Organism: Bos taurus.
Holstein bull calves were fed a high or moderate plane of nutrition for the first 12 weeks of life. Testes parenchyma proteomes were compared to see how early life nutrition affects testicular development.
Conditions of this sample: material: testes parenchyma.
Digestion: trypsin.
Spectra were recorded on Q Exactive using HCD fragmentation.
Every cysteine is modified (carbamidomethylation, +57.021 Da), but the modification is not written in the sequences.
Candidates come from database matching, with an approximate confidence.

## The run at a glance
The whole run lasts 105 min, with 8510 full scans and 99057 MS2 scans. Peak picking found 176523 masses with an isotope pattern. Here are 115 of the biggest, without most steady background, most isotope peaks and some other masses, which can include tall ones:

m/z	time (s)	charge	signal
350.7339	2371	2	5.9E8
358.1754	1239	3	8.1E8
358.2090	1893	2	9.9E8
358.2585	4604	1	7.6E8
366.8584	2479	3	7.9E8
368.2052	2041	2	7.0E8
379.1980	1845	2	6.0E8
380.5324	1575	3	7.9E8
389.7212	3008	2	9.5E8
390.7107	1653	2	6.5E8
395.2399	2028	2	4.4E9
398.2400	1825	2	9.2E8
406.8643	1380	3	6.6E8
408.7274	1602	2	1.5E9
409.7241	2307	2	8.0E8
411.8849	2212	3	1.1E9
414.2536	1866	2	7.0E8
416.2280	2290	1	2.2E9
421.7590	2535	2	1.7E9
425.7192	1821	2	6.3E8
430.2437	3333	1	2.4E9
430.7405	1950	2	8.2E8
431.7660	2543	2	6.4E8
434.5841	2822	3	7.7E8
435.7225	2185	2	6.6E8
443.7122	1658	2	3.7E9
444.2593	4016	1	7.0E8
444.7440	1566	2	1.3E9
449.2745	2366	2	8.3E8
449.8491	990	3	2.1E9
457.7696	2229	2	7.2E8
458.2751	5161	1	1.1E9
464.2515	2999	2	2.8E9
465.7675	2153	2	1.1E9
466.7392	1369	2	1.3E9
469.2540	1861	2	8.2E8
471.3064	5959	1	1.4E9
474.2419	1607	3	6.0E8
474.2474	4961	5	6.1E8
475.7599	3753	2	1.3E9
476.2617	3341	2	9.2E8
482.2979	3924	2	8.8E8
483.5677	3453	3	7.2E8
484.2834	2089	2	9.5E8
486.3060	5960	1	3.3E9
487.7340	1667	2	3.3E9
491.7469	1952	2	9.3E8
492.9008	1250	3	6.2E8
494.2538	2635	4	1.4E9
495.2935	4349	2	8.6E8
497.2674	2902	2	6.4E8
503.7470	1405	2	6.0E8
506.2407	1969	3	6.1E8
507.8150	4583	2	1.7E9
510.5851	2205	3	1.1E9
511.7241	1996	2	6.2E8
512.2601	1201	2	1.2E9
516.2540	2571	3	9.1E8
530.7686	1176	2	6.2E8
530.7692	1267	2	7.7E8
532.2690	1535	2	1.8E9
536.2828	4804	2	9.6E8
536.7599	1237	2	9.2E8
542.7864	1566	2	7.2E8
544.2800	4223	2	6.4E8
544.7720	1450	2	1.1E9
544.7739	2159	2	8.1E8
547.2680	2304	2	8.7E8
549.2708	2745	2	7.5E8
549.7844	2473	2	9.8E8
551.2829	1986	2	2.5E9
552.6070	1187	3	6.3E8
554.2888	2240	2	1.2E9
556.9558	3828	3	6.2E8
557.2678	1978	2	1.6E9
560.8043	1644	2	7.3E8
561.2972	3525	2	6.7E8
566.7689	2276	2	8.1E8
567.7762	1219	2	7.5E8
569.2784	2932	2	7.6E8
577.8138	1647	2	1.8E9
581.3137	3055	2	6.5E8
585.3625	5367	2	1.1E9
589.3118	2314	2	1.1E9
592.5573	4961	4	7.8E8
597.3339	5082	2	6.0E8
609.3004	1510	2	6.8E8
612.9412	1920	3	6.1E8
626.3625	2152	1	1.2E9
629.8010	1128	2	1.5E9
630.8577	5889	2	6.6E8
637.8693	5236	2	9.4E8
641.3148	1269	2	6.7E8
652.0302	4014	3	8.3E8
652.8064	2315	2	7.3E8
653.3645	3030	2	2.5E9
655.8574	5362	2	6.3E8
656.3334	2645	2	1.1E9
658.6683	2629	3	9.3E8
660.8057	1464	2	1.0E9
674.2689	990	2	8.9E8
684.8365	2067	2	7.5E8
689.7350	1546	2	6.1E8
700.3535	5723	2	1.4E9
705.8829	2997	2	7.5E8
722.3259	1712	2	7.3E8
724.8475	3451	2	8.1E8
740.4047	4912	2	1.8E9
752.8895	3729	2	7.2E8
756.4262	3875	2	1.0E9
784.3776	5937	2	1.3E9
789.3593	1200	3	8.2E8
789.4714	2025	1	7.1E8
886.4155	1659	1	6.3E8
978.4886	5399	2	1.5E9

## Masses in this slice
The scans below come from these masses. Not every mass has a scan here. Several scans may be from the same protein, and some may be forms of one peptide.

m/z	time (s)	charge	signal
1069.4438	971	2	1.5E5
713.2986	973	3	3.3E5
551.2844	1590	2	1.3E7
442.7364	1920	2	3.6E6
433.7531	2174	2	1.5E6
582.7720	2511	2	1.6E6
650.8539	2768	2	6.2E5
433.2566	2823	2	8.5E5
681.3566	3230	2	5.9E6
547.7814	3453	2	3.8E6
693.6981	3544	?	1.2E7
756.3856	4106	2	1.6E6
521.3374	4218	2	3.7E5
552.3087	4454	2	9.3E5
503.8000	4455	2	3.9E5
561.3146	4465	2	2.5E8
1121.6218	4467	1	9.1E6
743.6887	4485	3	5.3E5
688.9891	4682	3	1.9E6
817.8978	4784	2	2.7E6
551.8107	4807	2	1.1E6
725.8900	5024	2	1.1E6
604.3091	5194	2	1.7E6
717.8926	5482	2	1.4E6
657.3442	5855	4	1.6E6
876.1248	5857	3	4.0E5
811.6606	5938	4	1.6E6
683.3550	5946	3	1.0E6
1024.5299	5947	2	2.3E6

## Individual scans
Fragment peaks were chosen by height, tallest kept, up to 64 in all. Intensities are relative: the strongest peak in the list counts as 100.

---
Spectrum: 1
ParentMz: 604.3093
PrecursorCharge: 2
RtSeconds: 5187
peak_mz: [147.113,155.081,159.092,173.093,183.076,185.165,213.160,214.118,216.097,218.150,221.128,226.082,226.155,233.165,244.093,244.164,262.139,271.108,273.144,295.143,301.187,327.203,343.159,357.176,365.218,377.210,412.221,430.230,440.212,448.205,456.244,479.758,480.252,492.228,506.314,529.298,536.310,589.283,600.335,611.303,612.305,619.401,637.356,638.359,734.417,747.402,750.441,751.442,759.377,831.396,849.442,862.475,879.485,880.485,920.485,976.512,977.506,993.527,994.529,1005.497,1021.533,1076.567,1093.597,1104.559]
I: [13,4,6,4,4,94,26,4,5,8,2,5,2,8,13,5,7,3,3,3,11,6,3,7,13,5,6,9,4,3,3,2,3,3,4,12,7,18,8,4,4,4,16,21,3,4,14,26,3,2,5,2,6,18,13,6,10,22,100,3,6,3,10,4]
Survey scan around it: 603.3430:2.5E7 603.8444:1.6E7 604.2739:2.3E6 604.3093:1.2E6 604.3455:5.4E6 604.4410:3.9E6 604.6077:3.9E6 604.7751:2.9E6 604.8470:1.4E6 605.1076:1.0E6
Top candidate: WTADDLAFIR [good]
Peak labels: y4 506.314; y5 619.401; y6 734.417; y7 849.442; y8 920.485; y9 1021.533; W immonium 159.092

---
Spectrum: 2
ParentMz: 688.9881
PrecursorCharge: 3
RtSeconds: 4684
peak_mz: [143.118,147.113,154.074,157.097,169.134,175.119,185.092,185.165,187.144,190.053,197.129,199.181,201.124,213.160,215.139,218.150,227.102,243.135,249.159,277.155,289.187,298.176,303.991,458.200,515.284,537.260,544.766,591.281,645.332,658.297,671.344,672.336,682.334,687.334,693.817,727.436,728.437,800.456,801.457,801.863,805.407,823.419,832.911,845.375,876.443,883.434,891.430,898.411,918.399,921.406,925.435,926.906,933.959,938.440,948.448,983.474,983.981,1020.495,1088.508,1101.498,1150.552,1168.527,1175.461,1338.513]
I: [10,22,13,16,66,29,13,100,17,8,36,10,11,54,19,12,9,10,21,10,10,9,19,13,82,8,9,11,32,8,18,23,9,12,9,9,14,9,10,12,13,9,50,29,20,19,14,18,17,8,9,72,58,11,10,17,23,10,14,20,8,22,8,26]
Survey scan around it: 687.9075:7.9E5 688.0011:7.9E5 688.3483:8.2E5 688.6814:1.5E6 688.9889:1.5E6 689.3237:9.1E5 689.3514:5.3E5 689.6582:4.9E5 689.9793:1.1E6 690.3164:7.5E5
Top candidate: no peptide assigned

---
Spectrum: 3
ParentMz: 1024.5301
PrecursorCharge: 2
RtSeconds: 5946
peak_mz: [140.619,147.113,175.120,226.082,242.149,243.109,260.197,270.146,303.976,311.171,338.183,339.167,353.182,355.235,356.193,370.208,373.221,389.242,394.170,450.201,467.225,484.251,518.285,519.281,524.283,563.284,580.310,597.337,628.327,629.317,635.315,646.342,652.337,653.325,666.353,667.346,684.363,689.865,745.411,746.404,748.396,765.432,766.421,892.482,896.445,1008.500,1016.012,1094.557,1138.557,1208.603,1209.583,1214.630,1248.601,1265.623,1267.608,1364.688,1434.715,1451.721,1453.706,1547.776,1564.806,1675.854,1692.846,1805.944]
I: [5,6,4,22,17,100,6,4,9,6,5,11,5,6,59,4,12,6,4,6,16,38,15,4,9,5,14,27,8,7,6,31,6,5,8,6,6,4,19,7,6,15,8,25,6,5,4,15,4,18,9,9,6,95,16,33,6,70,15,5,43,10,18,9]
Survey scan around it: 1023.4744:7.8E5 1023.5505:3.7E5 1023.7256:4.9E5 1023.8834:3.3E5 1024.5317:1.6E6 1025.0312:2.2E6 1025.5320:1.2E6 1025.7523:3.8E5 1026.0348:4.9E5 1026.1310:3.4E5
Top candidate: NQLQLSVGNAMFVQEELK [firm]
Peak labels: y1 147.113; y2 260.197; y3 389.242; y4 518.285; y5 646.342; y6 745.411; y7 892.482; y9 1094.557; y10 1208.603; y11 1265.623; y12 1364.688; y13 1451.721; y14 1564.806; y15 1692.846; y16 1805.944; b2 243.109; b3 356.193; b4 484.251; b5 597.337; b6 684.363; y5-H2O 628.327; y5-NH3 629.317; y11-NH3 1248.601; y14-NH3 1547.776; y15-NH3 1675.854; b2-NH3 226.082; b3-H2O 338.183; b3-NH3 339.167; b4-NH3 467.225; b5-NH3 580.310; b6-H2O 666.353; b6-NH3 667.346; b7-H2O 765.432; b11-H2O 1138.557; p-NH3++ 1016.012; internal QL 242.149; internal LQL 355.235; internal QLQ 370.208

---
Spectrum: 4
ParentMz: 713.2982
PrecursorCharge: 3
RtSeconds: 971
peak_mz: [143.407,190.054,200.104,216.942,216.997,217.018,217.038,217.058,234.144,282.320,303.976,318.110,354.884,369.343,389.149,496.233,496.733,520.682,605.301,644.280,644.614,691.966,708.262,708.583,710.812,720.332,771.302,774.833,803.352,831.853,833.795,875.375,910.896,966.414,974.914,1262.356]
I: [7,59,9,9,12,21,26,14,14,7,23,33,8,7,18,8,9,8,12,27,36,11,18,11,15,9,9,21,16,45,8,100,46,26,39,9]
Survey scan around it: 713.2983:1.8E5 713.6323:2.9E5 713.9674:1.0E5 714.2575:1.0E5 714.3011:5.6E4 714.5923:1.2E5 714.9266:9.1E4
Top candidate: (ac)-M(ox)QASGGGAGGAEDRDDQQSSR [firm]
Peak labels: y5 605.301; y6 720.332; y8++ 496.233; y13++ 710.812; y15++ 774.833; y16++ 803.352; y17++ 831.853; y18++ 875.375; y19++ 910.896; y20++ 974.914; b1 190.054; b2 318.110; b3 389.149; y20-NH3++ 966.414; p-CH4SO+++ 691.966; internal QA 200.104

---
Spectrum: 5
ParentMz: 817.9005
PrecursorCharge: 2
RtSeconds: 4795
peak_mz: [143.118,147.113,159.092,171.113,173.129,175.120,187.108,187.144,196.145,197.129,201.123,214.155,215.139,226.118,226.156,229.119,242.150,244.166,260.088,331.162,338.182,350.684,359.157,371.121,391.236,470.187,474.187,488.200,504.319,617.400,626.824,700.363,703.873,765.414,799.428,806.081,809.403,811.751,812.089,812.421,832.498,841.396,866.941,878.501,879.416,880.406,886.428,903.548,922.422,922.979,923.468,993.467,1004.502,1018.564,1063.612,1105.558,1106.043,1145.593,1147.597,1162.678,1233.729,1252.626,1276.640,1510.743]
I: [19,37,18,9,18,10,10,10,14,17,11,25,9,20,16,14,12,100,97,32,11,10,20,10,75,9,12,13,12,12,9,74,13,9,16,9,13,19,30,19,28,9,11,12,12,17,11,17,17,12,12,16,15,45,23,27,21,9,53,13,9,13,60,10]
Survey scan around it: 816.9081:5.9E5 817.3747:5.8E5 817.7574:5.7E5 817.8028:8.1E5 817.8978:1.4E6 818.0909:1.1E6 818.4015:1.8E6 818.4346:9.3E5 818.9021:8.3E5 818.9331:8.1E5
Top candidate: SGDVEEDASQLIFPK [firm]
Peak labels: y1 147.113; y2 244.166; y3 391.236; y4 504.319; y5 617.400; y7 832.498; y9 1018.564; y10 1147.597; y11 1276.640; b3 260.088; b4 359.157; b5 488.200; y2-H2O 226.156; b5-H2O 470.187; a4 331.162; internal VE-CO 201.123; internal QL-CO 214.155; internal VE 229.119; internal QL 242.150

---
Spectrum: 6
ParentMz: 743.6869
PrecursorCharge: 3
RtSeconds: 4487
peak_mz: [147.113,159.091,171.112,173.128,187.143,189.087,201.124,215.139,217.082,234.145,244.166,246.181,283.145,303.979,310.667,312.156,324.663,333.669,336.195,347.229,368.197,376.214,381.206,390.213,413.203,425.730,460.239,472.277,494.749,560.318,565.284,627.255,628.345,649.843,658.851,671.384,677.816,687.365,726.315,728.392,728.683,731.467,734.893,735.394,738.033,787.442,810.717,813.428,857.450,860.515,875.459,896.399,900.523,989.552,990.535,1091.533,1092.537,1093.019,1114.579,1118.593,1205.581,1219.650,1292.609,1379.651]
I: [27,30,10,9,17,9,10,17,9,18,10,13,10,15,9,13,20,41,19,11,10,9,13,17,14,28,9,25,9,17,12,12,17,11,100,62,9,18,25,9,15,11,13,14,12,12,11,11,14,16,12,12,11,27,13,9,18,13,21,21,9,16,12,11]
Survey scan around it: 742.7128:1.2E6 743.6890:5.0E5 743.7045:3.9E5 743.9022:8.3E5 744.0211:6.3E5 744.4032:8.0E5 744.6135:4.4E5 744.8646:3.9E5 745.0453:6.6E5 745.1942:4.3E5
Top candidate: NQQDGQLEDSSGLWPGAGTIR [tentative]
Peak labels: y7 671.384; y7++ 336.195; y8 857.450; y11 1114.579; W immonium 159.091
Likely interfering peptide: LGPTEEETVALLSK (2+, m/z 743.90): y1 147.113; b2 171.112; y2 234.145; y3 347.229; y7 731.467; y8 860.515; y9 989.552; y10 1118.593; y11 1219.650

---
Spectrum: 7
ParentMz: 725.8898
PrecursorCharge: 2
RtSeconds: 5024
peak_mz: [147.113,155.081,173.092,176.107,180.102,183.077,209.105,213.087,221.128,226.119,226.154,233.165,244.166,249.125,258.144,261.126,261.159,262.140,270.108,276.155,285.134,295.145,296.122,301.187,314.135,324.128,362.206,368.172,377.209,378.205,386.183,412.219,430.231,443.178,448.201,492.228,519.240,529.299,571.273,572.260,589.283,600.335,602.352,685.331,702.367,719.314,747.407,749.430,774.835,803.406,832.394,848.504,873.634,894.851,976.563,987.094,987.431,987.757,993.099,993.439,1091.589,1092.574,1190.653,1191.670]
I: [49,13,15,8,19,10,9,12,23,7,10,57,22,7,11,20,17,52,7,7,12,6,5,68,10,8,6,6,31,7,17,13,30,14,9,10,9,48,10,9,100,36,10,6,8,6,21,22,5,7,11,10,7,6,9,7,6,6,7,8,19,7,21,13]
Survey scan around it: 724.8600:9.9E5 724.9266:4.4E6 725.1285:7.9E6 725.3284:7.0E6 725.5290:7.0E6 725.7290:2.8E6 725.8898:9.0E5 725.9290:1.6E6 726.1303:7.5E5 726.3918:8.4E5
Top candidate: LM(ox)VDQVFTQVVR [good]
Peak labels: y5 602.352; y6 749.430; y7 848.504; y8 976.563; y9 1091.589; y10 1190.653; b2 261.126; b6-NH3 685.331; b7-NH3 832.394

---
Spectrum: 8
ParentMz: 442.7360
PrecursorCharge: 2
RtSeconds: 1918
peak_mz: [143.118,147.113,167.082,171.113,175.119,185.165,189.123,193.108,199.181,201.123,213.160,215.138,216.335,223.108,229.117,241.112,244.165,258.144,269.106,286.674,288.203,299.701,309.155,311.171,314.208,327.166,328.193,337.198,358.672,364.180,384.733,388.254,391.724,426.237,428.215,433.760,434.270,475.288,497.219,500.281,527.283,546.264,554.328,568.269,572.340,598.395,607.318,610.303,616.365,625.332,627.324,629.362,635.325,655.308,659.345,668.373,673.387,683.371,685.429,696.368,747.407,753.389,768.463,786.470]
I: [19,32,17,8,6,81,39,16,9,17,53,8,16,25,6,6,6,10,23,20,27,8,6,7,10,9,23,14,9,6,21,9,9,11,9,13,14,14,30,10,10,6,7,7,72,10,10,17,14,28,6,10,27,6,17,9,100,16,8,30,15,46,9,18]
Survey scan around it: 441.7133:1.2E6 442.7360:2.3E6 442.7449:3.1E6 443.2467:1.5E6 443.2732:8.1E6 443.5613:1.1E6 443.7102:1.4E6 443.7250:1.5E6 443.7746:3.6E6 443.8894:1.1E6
Top candidate: HMLDLQK [good]
Peak labels: y1 147.113; y3 388.254; y5 616.365; y6 747.407; b2 269.106; b4 497.219; b5 610.303; y2-NH3 258.144; b3-H2O 364.180; a2 241.112

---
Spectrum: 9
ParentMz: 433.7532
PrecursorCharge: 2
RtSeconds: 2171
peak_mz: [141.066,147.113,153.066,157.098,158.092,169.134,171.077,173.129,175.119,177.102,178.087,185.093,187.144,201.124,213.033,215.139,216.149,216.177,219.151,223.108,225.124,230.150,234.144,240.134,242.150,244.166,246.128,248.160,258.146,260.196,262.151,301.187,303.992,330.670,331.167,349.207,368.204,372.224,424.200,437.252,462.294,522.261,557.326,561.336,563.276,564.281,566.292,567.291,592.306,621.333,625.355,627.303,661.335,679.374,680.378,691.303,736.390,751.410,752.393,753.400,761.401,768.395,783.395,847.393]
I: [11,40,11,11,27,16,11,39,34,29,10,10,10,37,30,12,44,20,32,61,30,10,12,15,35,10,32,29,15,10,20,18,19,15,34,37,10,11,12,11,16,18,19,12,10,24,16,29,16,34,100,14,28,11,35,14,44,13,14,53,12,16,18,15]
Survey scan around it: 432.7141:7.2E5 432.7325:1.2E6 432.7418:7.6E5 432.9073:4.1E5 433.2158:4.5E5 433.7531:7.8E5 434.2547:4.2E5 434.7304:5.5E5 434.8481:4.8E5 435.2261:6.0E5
Top candidate: LQYLTTK [firm]
Peak labels: y1 147.113; y2 248.160; y3 349.207; y4 462.294; y5 625.355; b2 242.150; y2-H2O 230.150; y6-NH3 736.390; y6-H2O++ 368.204; b2-NH3 225.124

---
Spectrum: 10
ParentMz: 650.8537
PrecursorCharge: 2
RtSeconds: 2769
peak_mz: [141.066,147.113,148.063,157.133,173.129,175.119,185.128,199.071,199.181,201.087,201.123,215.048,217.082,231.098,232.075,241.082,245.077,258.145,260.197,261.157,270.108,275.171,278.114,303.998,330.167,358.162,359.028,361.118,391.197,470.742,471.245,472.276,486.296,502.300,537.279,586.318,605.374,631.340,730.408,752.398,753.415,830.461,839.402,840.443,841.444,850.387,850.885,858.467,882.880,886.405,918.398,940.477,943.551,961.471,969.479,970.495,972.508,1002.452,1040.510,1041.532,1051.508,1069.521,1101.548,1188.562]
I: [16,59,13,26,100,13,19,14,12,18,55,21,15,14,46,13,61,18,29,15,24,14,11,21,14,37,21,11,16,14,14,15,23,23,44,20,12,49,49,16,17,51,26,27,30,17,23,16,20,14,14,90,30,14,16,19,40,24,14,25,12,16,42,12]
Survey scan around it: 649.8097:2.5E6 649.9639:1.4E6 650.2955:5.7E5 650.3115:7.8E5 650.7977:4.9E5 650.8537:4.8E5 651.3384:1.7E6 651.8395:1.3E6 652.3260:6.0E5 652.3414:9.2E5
Top candidate: DELLSEKPEIK [firm]
Peak labels: y1 147.113; y2 260.197; y4 486.296; y7 830.461; y8 943.551; y8++ 472.276; b2 245.077; b3 358.162; b4 471.245; a2 217.082; a3 330.167
Likely interfering peptide: SLENQVENLQK (2+, m/z 651.34): b2 201.123; y2 275.171; y4 502.300; y5 631.340; y6 730.408; y7 858.467; y8 972.508; y9 1101.548

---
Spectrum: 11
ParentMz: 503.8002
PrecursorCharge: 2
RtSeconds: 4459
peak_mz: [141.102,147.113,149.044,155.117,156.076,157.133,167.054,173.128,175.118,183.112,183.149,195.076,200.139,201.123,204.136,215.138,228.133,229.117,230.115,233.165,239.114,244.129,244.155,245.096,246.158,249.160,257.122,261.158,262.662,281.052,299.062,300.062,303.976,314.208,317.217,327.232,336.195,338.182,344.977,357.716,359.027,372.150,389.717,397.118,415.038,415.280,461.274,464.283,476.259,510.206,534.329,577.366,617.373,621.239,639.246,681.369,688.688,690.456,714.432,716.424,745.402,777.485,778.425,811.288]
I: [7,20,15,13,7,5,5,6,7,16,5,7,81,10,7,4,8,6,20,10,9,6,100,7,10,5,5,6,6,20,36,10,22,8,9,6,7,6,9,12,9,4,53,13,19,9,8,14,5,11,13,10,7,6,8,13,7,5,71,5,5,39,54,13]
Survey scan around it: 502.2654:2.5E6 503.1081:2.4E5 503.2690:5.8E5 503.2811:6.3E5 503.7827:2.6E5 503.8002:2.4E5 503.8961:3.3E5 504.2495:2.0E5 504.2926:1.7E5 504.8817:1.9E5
Top candidate: TQSIIFLGK [good]
Peak labels: y1 147.113; y2 204.136; y3 317.217; y4 464.283; y5 577.366; y6 690.456; y7 777.485; b2 230.115

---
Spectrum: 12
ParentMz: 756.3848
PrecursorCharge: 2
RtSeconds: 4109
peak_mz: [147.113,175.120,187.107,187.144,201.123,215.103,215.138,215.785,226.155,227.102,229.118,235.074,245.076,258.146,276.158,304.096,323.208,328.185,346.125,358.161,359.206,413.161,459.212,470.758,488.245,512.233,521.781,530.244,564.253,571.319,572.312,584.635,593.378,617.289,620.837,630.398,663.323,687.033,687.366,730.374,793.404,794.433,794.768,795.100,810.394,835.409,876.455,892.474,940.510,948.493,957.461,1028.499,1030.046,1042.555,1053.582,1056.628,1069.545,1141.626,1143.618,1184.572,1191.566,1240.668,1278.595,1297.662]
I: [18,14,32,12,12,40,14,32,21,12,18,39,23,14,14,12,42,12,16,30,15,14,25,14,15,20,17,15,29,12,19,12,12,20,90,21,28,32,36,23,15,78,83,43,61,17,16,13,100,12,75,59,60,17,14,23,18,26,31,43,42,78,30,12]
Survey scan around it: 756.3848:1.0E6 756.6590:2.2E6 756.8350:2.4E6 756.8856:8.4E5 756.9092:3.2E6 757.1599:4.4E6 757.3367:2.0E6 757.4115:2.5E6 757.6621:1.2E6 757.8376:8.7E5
Top candidate: DVIDEPILEEPSR [firm]
Peak labels: y1 175.120; y3 359.206; y4 488.245; y5 617.289; y6 730.374; y8 940.510; y8++ 470.758; y9 1069.545; y10 1184.572; y11 1297.662; b2 215.103; b3 328.185; a2 187.107
Likely interfering peptide: M(ox)SSYAFFVQTCR (2+, m/z 756.84): b2 235.074; y4 564.253; y5 663.323; y6 810.394; y7 957.461; y8 1028.499; y9 1191.566; y10 1278.595

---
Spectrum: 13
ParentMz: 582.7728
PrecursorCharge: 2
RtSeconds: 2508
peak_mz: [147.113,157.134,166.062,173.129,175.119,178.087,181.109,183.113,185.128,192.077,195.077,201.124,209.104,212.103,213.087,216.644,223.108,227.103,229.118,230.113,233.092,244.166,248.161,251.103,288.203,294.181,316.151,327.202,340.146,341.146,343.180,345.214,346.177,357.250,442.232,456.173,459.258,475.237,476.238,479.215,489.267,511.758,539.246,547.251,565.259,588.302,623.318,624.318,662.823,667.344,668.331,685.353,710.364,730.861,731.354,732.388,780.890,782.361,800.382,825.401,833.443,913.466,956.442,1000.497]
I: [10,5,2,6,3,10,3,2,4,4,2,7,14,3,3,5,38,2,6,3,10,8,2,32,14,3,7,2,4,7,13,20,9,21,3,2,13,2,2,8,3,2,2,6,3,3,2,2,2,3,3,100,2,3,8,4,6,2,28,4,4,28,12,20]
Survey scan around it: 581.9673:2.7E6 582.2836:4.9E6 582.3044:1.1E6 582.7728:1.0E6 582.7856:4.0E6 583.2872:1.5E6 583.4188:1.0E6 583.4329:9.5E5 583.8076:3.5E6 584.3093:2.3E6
Top candidate: AHMDSESLFK [good]
Peak labels: y1 147.113; y2 294.181; y7 825.401; y8 956.442; y9++ 547.251; b2 209.104; b3 340.146; a2 181.109
Likely interfering peptide: YSLDPENPTK (2+, m/z 582.28): y2 248.161; b2 251.103; y3 345.214; y4 459.258; b4 479.215; y5 588.302; y6 685.353; y7 800.382; y8 913.466; y9 1000.497

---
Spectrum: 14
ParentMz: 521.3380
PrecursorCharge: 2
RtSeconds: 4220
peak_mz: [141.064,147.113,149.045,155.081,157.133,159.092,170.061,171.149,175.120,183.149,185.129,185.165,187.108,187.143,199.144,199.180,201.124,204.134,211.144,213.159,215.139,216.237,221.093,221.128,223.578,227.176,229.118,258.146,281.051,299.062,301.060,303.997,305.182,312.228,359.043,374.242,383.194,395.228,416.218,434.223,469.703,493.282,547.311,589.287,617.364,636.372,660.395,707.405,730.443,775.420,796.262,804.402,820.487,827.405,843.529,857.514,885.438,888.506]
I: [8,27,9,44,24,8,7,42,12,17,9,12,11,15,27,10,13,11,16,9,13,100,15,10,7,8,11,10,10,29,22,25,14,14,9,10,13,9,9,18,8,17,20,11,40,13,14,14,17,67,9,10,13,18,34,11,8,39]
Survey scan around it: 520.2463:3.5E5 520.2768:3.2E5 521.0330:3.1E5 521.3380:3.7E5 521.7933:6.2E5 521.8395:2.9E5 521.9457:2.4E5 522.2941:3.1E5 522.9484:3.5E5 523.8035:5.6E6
Top candidate: VVLLGSVAVGK [firm]
Peak labels: y1 147.113; y2 204.134; y4 374.242; y7 617.364; y8 730.443; y9 843.529; b2 199.144; b3 312.228; y2-NH3 187.108; a2 171.149; internal LGS 258.146

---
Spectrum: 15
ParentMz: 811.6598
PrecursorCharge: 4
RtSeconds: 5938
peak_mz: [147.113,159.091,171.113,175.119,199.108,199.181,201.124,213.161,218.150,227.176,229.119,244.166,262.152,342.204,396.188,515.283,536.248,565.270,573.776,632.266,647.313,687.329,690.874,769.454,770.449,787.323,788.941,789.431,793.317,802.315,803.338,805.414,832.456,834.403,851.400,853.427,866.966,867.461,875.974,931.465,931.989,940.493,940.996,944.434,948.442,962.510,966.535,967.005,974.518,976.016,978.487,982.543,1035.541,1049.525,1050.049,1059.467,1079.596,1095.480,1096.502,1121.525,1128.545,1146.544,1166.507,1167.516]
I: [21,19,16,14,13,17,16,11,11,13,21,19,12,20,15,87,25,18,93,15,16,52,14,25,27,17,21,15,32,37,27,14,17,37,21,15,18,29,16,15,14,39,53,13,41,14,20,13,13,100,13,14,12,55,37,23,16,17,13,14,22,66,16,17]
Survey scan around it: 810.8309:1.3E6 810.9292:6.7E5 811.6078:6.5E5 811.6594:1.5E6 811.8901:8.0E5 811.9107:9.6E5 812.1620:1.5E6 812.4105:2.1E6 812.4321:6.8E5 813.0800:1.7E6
Top candidate: LLDKFIEDARVLYSSEAFPTNFGDPEAAK [firm]
Peak labels: y1 147.113; y2 218.150; y5 515.283; y7 687.329; y8 834.403; y9 948.442; y11 1146.544; y11++ 573.776; y12++ 647.313; b2 227.176; b3 342.204; b8 974.518; b13++ 788.941; b14++ 832.456; b15++ 875.974; b16++ 940.493; b17++ 976.016; y2-NH3 201.124; y11-H2O 1128.545; b15-H2O++ 866.966; b15-NH3++ 867.461; b16-NH3++ 931.989; b17-H2O++ 967.005; a2 199.181; internal PT-CO 171.113; internal PT 199.108; internal VL 213.161; internal LD 229.119; internal PTNFGD 632.266; b16++ iso1 940.996

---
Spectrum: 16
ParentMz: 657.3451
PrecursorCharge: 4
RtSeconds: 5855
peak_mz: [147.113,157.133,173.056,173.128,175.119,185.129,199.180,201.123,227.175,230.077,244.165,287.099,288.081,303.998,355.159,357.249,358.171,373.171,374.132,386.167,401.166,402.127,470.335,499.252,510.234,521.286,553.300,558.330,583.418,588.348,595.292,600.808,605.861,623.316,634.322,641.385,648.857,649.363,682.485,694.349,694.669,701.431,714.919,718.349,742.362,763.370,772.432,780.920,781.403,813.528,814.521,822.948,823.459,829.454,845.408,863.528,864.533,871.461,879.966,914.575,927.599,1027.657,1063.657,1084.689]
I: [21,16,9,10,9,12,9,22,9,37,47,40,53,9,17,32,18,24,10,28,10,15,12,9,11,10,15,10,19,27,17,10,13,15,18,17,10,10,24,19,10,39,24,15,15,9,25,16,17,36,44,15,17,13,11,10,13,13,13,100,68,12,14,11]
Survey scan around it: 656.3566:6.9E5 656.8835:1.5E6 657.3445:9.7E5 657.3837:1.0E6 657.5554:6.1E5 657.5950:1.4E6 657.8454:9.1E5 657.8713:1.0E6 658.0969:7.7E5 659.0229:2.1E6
Top candidate: VDGHTLASSNTDFAFSLYKQLALK [firm]
Peak labels: y1 147.113; y7 863.528; y9 1063.657; y10++ 605.861; y11++ 641.385; y12++ 714.919; y13++ 772.432; y14++ 822.948; y15++ 879.966; b5 510.234; b6 623.316; b7 694.349; y15-NH3++ 871.461; b8-H2O 763.370
Likely interfering peptide: GDDITMVLILPK (2+, m/z 657.87): b2 173.056; y2 244.165; b3 288.081; y3 357.249; b4 401.166; y4 470.335; y5 583.418; y6 682.485; y7 813.528; b8 845.408; y8 914.575; y9 1027.657

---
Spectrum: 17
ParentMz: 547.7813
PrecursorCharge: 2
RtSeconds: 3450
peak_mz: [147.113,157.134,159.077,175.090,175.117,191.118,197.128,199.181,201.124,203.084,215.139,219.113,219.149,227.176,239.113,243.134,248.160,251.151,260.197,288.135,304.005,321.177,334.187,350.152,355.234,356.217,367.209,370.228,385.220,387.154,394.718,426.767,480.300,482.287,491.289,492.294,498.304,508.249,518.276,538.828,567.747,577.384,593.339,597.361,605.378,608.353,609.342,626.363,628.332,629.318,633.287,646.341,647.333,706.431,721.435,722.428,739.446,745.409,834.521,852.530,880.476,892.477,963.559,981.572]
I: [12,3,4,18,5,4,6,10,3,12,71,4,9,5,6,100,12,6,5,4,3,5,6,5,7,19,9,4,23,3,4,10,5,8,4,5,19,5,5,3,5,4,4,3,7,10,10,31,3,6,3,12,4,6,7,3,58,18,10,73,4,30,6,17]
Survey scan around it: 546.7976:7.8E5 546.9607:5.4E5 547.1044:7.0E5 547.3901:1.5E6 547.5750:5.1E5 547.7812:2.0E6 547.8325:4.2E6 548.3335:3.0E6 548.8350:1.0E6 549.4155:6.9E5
Relative to scan 3, the neutral mass is about 953.50 Da lighter. Recurring here: scan 3's y1, y2, y5, y6 and y7.
Top candidate: AMFVQEELK [firm]
Peak labels: y1 147.113; y2 260.197; y5 646.341; y6 745.409; y7 892.477; b2 203.084; b3 350.152; y5-H2O 628.332; y5-NH3 629.318; a2 175.090

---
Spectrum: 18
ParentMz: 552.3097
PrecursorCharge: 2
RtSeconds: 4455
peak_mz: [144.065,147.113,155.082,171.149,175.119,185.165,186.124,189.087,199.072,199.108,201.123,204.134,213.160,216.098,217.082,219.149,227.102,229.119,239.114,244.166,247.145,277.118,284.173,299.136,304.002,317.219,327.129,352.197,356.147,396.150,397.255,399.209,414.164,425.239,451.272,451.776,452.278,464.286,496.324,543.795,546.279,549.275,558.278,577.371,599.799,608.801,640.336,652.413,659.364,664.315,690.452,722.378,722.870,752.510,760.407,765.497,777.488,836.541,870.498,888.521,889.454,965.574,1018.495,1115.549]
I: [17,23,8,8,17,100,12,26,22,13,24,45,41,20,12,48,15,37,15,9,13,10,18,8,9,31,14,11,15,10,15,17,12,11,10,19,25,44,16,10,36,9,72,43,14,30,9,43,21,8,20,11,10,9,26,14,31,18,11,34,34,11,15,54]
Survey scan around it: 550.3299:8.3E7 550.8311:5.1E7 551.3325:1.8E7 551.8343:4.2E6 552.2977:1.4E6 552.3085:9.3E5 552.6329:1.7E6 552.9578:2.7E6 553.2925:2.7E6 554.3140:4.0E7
Against scan 11, the neutral mass is about 97.02 Da heavier. The two peak together, so the shorter may have broken off the longer in the ion source. The peaks in common include that scan's y1, y2, y3, y4, y5, y6 and y7. Moved by the same mass: that scan's b2 to 327.129 (b3 here).
Top candidate: DT(-h2o)QSIIFLGK [tentative]; D(-h2o)TQSIIFLGK [speculative]; DTQS(-h2o)IIFLGK [speculative]
Peak labels (best match): y1 147.113; y2 204.134; y3 317.219; y4 464.286; y5 577.371; y6 690.452; y7 777.488; b2 199.072; b3 327.129; b4 414.164; b6 640.336; y2-H2O 186.124; y8-NH3 888.521; b4-H2O 396.150; a3 299.136; p-NH3++ 543.795

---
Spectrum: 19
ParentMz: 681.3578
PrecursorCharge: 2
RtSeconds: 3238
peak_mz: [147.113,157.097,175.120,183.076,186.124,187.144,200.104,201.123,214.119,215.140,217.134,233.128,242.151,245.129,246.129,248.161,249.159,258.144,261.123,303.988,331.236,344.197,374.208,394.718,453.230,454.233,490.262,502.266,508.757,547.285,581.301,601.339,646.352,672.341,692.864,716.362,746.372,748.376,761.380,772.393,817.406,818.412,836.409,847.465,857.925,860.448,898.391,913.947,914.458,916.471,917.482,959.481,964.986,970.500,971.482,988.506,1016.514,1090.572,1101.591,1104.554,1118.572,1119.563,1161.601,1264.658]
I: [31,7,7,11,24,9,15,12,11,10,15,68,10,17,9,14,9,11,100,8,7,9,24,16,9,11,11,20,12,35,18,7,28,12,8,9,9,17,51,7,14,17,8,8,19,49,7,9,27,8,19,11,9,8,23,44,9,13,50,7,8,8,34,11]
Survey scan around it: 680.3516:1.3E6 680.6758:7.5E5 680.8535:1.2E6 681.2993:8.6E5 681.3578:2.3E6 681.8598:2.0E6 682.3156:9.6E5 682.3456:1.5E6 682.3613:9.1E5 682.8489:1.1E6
Top candidate: PYIQVDVGGGQTK [good]; LM(ox)IAREENLEK [speculative]
Peak labels (best match): y1 147.113; y2 248.161; y5 490.262; y6 547.285; y7 646.352; y8 761.380; y9 860.448; y10 988.506; y11 1101.591; y12 1264.658; b2 261.123; b3 374.208; b4 502.266; b5 601.339; b6 716.362; y10-H2O 970.500; y10-NH3 971.482; a2 233.128; internal VG 157.097; internal VGG 214.119; internal IQ 242.151

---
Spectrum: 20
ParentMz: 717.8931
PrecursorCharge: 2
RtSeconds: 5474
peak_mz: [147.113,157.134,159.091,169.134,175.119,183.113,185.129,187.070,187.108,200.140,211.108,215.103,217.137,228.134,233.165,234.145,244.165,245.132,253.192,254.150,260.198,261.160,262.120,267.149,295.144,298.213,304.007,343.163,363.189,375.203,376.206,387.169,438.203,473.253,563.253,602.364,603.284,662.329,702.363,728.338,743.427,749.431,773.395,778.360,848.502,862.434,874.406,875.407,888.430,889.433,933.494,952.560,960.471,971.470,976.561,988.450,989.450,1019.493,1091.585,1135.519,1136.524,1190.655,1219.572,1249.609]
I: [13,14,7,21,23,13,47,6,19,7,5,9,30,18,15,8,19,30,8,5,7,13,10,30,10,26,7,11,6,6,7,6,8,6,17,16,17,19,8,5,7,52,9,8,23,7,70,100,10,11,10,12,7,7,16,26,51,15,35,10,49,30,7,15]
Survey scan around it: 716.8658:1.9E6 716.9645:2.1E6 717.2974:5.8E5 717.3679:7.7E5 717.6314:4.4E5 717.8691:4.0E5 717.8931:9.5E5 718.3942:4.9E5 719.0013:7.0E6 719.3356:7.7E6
Compared with scan 7, this peptide measures about 15.99 Da lighter. Shared peaks include that scan's y5, y6, y7, y8, y9 and y10. Moved by the same mass: that scan's b2 to 245.132.
Top candidate: LMVDQVFTQVVR [firm]
Peak labels: y1 175.119; y5 602.364; y6 749.431; y7 848.502; y8 976.561; y9 1091.585; y10 1190.655; b2 245.132; a2 217.137; internal VDQ 343.163; internal QVF 375.203
Likely interfering peptide: LALFNPDVSWDR (2+, m/z 716.87): b2 185.129; b3 298.213; y5 662.329; y7 874.406; y8 988.450; y9 1135.519

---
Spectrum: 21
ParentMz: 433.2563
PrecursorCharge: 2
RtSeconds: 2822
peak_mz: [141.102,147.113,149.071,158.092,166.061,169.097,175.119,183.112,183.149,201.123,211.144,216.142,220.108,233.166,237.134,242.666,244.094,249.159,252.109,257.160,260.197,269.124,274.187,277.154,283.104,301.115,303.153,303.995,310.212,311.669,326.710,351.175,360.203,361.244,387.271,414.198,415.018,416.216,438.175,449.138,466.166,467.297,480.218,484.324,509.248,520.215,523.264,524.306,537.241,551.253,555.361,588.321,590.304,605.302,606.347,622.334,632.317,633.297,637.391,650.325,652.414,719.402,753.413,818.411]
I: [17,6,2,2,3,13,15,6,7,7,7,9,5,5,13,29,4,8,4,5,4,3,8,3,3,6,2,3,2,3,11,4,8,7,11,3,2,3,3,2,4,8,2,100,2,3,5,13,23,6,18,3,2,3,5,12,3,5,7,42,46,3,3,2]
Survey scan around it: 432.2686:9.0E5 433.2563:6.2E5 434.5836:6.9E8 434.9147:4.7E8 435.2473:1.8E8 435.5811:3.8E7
Top candidate: EVIYTLK [good]
Peak labels: y1 147.113; y2 260.197; y3 361.244; y4 524.306; y5 637.391; b6 719.402; a2 201.123

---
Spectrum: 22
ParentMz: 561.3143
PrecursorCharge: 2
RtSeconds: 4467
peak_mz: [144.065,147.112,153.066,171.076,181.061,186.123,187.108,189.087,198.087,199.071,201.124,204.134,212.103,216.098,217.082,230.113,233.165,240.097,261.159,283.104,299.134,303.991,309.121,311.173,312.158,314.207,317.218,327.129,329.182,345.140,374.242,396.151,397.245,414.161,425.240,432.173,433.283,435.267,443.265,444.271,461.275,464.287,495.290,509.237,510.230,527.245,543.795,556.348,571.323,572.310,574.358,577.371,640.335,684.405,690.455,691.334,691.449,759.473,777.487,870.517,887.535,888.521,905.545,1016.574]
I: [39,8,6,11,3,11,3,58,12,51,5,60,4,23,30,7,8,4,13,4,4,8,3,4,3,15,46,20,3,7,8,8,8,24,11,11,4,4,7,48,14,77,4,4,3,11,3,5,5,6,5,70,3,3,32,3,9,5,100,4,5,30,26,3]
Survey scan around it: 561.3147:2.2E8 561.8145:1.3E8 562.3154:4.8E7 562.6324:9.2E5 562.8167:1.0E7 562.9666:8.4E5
Relative to scan 11, the neutral mass is about 115.03 Da heavier. Shared peaks include scan 11's y1, y2, y3, y4, y5, y6 and y7. Moved by the same mass: that scan's b2 to 345.140 (b3 here).
Top candidate: DTQSIIFLGK [firm]
Peak labels: y1 147.112; y2 204.134; y3 317.218; y4 464.287; y5 577.371; y6 690.455; y7 777.487; y8 905.545; b2 217.082; b3 345.140; b4 432.173; y2-H2O 186.123; y2-NH3 187.108; y7-H2O 759.473; y8-H2O 887.535; y8-NH3 888.521; y8-H2O++ 444.271; y9-NH3++ 495.290; b2-H2O 199.071; b3-H2O 327.129; b4-H2O 414.161; b5-H2O 527.245; b6-H2O 640.335; a2 189.087; internal QS-H2O 198.087; internal SI 201.124; internal TQ-H2O 212.103; internal QS 216.098; internal TQ 230.113; internal IF-CO 233.165; internal IF 261.159; internal QSI-H2O 311.173; internal SII 314.207; internal QSI 329.182; internal IIF 374.242; internal SIIF 461.275

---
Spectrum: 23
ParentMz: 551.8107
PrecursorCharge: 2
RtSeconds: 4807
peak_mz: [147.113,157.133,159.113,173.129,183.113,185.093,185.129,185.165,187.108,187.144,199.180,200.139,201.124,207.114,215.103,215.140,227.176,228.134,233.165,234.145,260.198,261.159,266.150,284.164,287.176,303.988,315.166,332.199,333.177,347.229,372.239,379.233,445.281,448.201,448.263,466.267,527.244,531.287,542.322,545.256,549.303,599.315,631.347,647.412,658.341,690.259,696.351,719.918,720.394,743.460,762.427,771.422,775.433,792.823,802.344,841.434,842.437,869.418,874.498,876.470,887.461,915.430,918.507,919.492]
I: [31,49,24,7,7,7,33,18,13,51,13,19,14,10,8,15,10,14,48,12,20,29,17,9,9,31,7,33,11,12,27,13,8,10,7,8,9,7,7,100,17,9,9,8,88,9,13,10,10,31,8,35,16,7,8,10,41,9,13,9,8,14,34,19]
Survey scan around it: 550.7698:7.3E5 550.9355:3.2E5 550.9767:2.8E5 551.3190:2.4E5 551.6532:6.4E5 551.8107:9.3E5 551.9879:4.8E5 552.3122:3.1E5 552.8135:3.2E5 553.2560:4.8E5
Top candidate: ALFILPDEGK [firm]
Peak labels: y1 147.113; y3 333.177; y4 448.201; y5 545.256; y6 658.341; y7 771.422; y8 918.507; b2 185.129; b3 332.199; b4 445.281; y2-NH3 187.108; y3-H2O 315.166; y5-H2O 527.244; a2 157.133

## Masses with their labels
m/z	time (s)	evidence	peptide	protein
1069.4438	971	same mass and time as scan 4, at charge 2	(ac)-M(ox)QASGGGAGGAEDRDDQQSSR	L antigen family member 3 (A0AAA9TRN2)
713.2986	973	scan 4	(ac)-M(ox)QASGGGAGGAEDRDDQQSSR	L antigen family member 3 (A0AAA9TRN2)
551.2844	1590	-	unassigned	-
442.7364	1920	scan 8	HMLDLQK	SH3GLB2
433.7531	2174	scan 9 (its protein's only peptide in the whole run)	LQYLTTK	DUS3L (rests on one peptide)
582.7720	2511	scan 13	AHMDSESLFK	GMPPA
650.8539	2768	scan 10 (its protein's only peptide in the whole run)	DELLSEKPEIK	NFIB (rests on one peptide)
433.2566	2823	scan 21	EVIYTLK	TUBGCP2
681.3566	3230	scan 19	PYIQVDVGGGQTK	HSPA5
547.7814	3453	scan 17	AMFVQEELK	SERPINA3-1 (or a close relative)
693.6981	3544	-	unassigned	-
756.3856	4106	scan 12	DVIDEPILEEPSR	RAD21
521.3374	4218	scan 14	VVLLGSVAVGK	Ras-related protein Rap-2a-like (A0AAA9S8Q5)
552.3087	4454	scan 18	DT(-h2o)QSIIFLGK (site uncertain)	SERPINA3-1 (or a close relative)
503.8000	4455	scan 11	TQSIIFLGK	SERPINA3-1 (or a close relative)
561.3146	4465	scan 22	DTQSIIFLGK	SERPINA3-1 (or a close relative)
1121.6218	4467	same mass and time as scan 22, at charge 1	DTQSIIFLGK	SERPINA3-1 (or a close relative)
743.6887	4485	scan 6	NQQDGQLEDSSGLWPGAGTIR (uncertain)	GMPPA, if the peptide is right
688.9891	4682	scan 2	unassigned	-
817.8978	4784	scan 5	SGDVEEDASQLIFPK	POLR2D
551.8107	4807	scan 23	ALFILPDEGK	SERPINA3-1 (or a close relative)
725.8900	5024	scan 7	LM(ox)VDQVFTQVVR	Ras-related protein Rap-2a-like (A0AAA9S8Q5)
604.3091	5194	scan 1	WTADDLAFIR	L antigen family member 3 (A0AAA9TRN2)
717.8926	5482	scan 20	LMVDQVFTQVVR	Ras-related protein Rap-2a-like (A0AAA9S8Q5)
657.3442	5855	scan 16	VDGHTLASSNTDFAFSLYKQLALK	SERPINA3-1 (or a close relative)
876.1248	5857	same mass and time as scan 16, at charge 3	VDGHTLASSNTDFAFSLYKQLALK	SERPINA3-1 (or a close relative)
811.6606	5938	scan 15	LLDKFIEDARVLYSSEAFPTNFGDPEAAK	a variant or close relative of SERPINA3-1
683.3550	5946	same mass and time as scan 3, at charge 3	NQLQLSVGNAMFVQEELK	SERPINA3-1 (or a close relative)
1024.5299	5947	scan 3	NQLQLSVGNAMFVQEELK	SERPINA3-1 (or a close relative)

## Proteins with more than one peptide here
- Scans 1 and 4: 2 peptides of L antigen family member 3 (A0AAA9TRN2). These scans cover residues 1-21 and 132-141 of its 170 residues.
- Scans 3, 11, 15, 16, 17, 18, 22 and 23: 7 peptides of Serpin A3-1 (SERPINA3-1, Q9TTE1) or of its close relatives.
- Scans 7, 14 and 20: 2 peptides of Ras-related protein Rap-2a-like (A0AAA9S8Q5). These scans cover residues 14-24 and 159-170 of its 200 residues.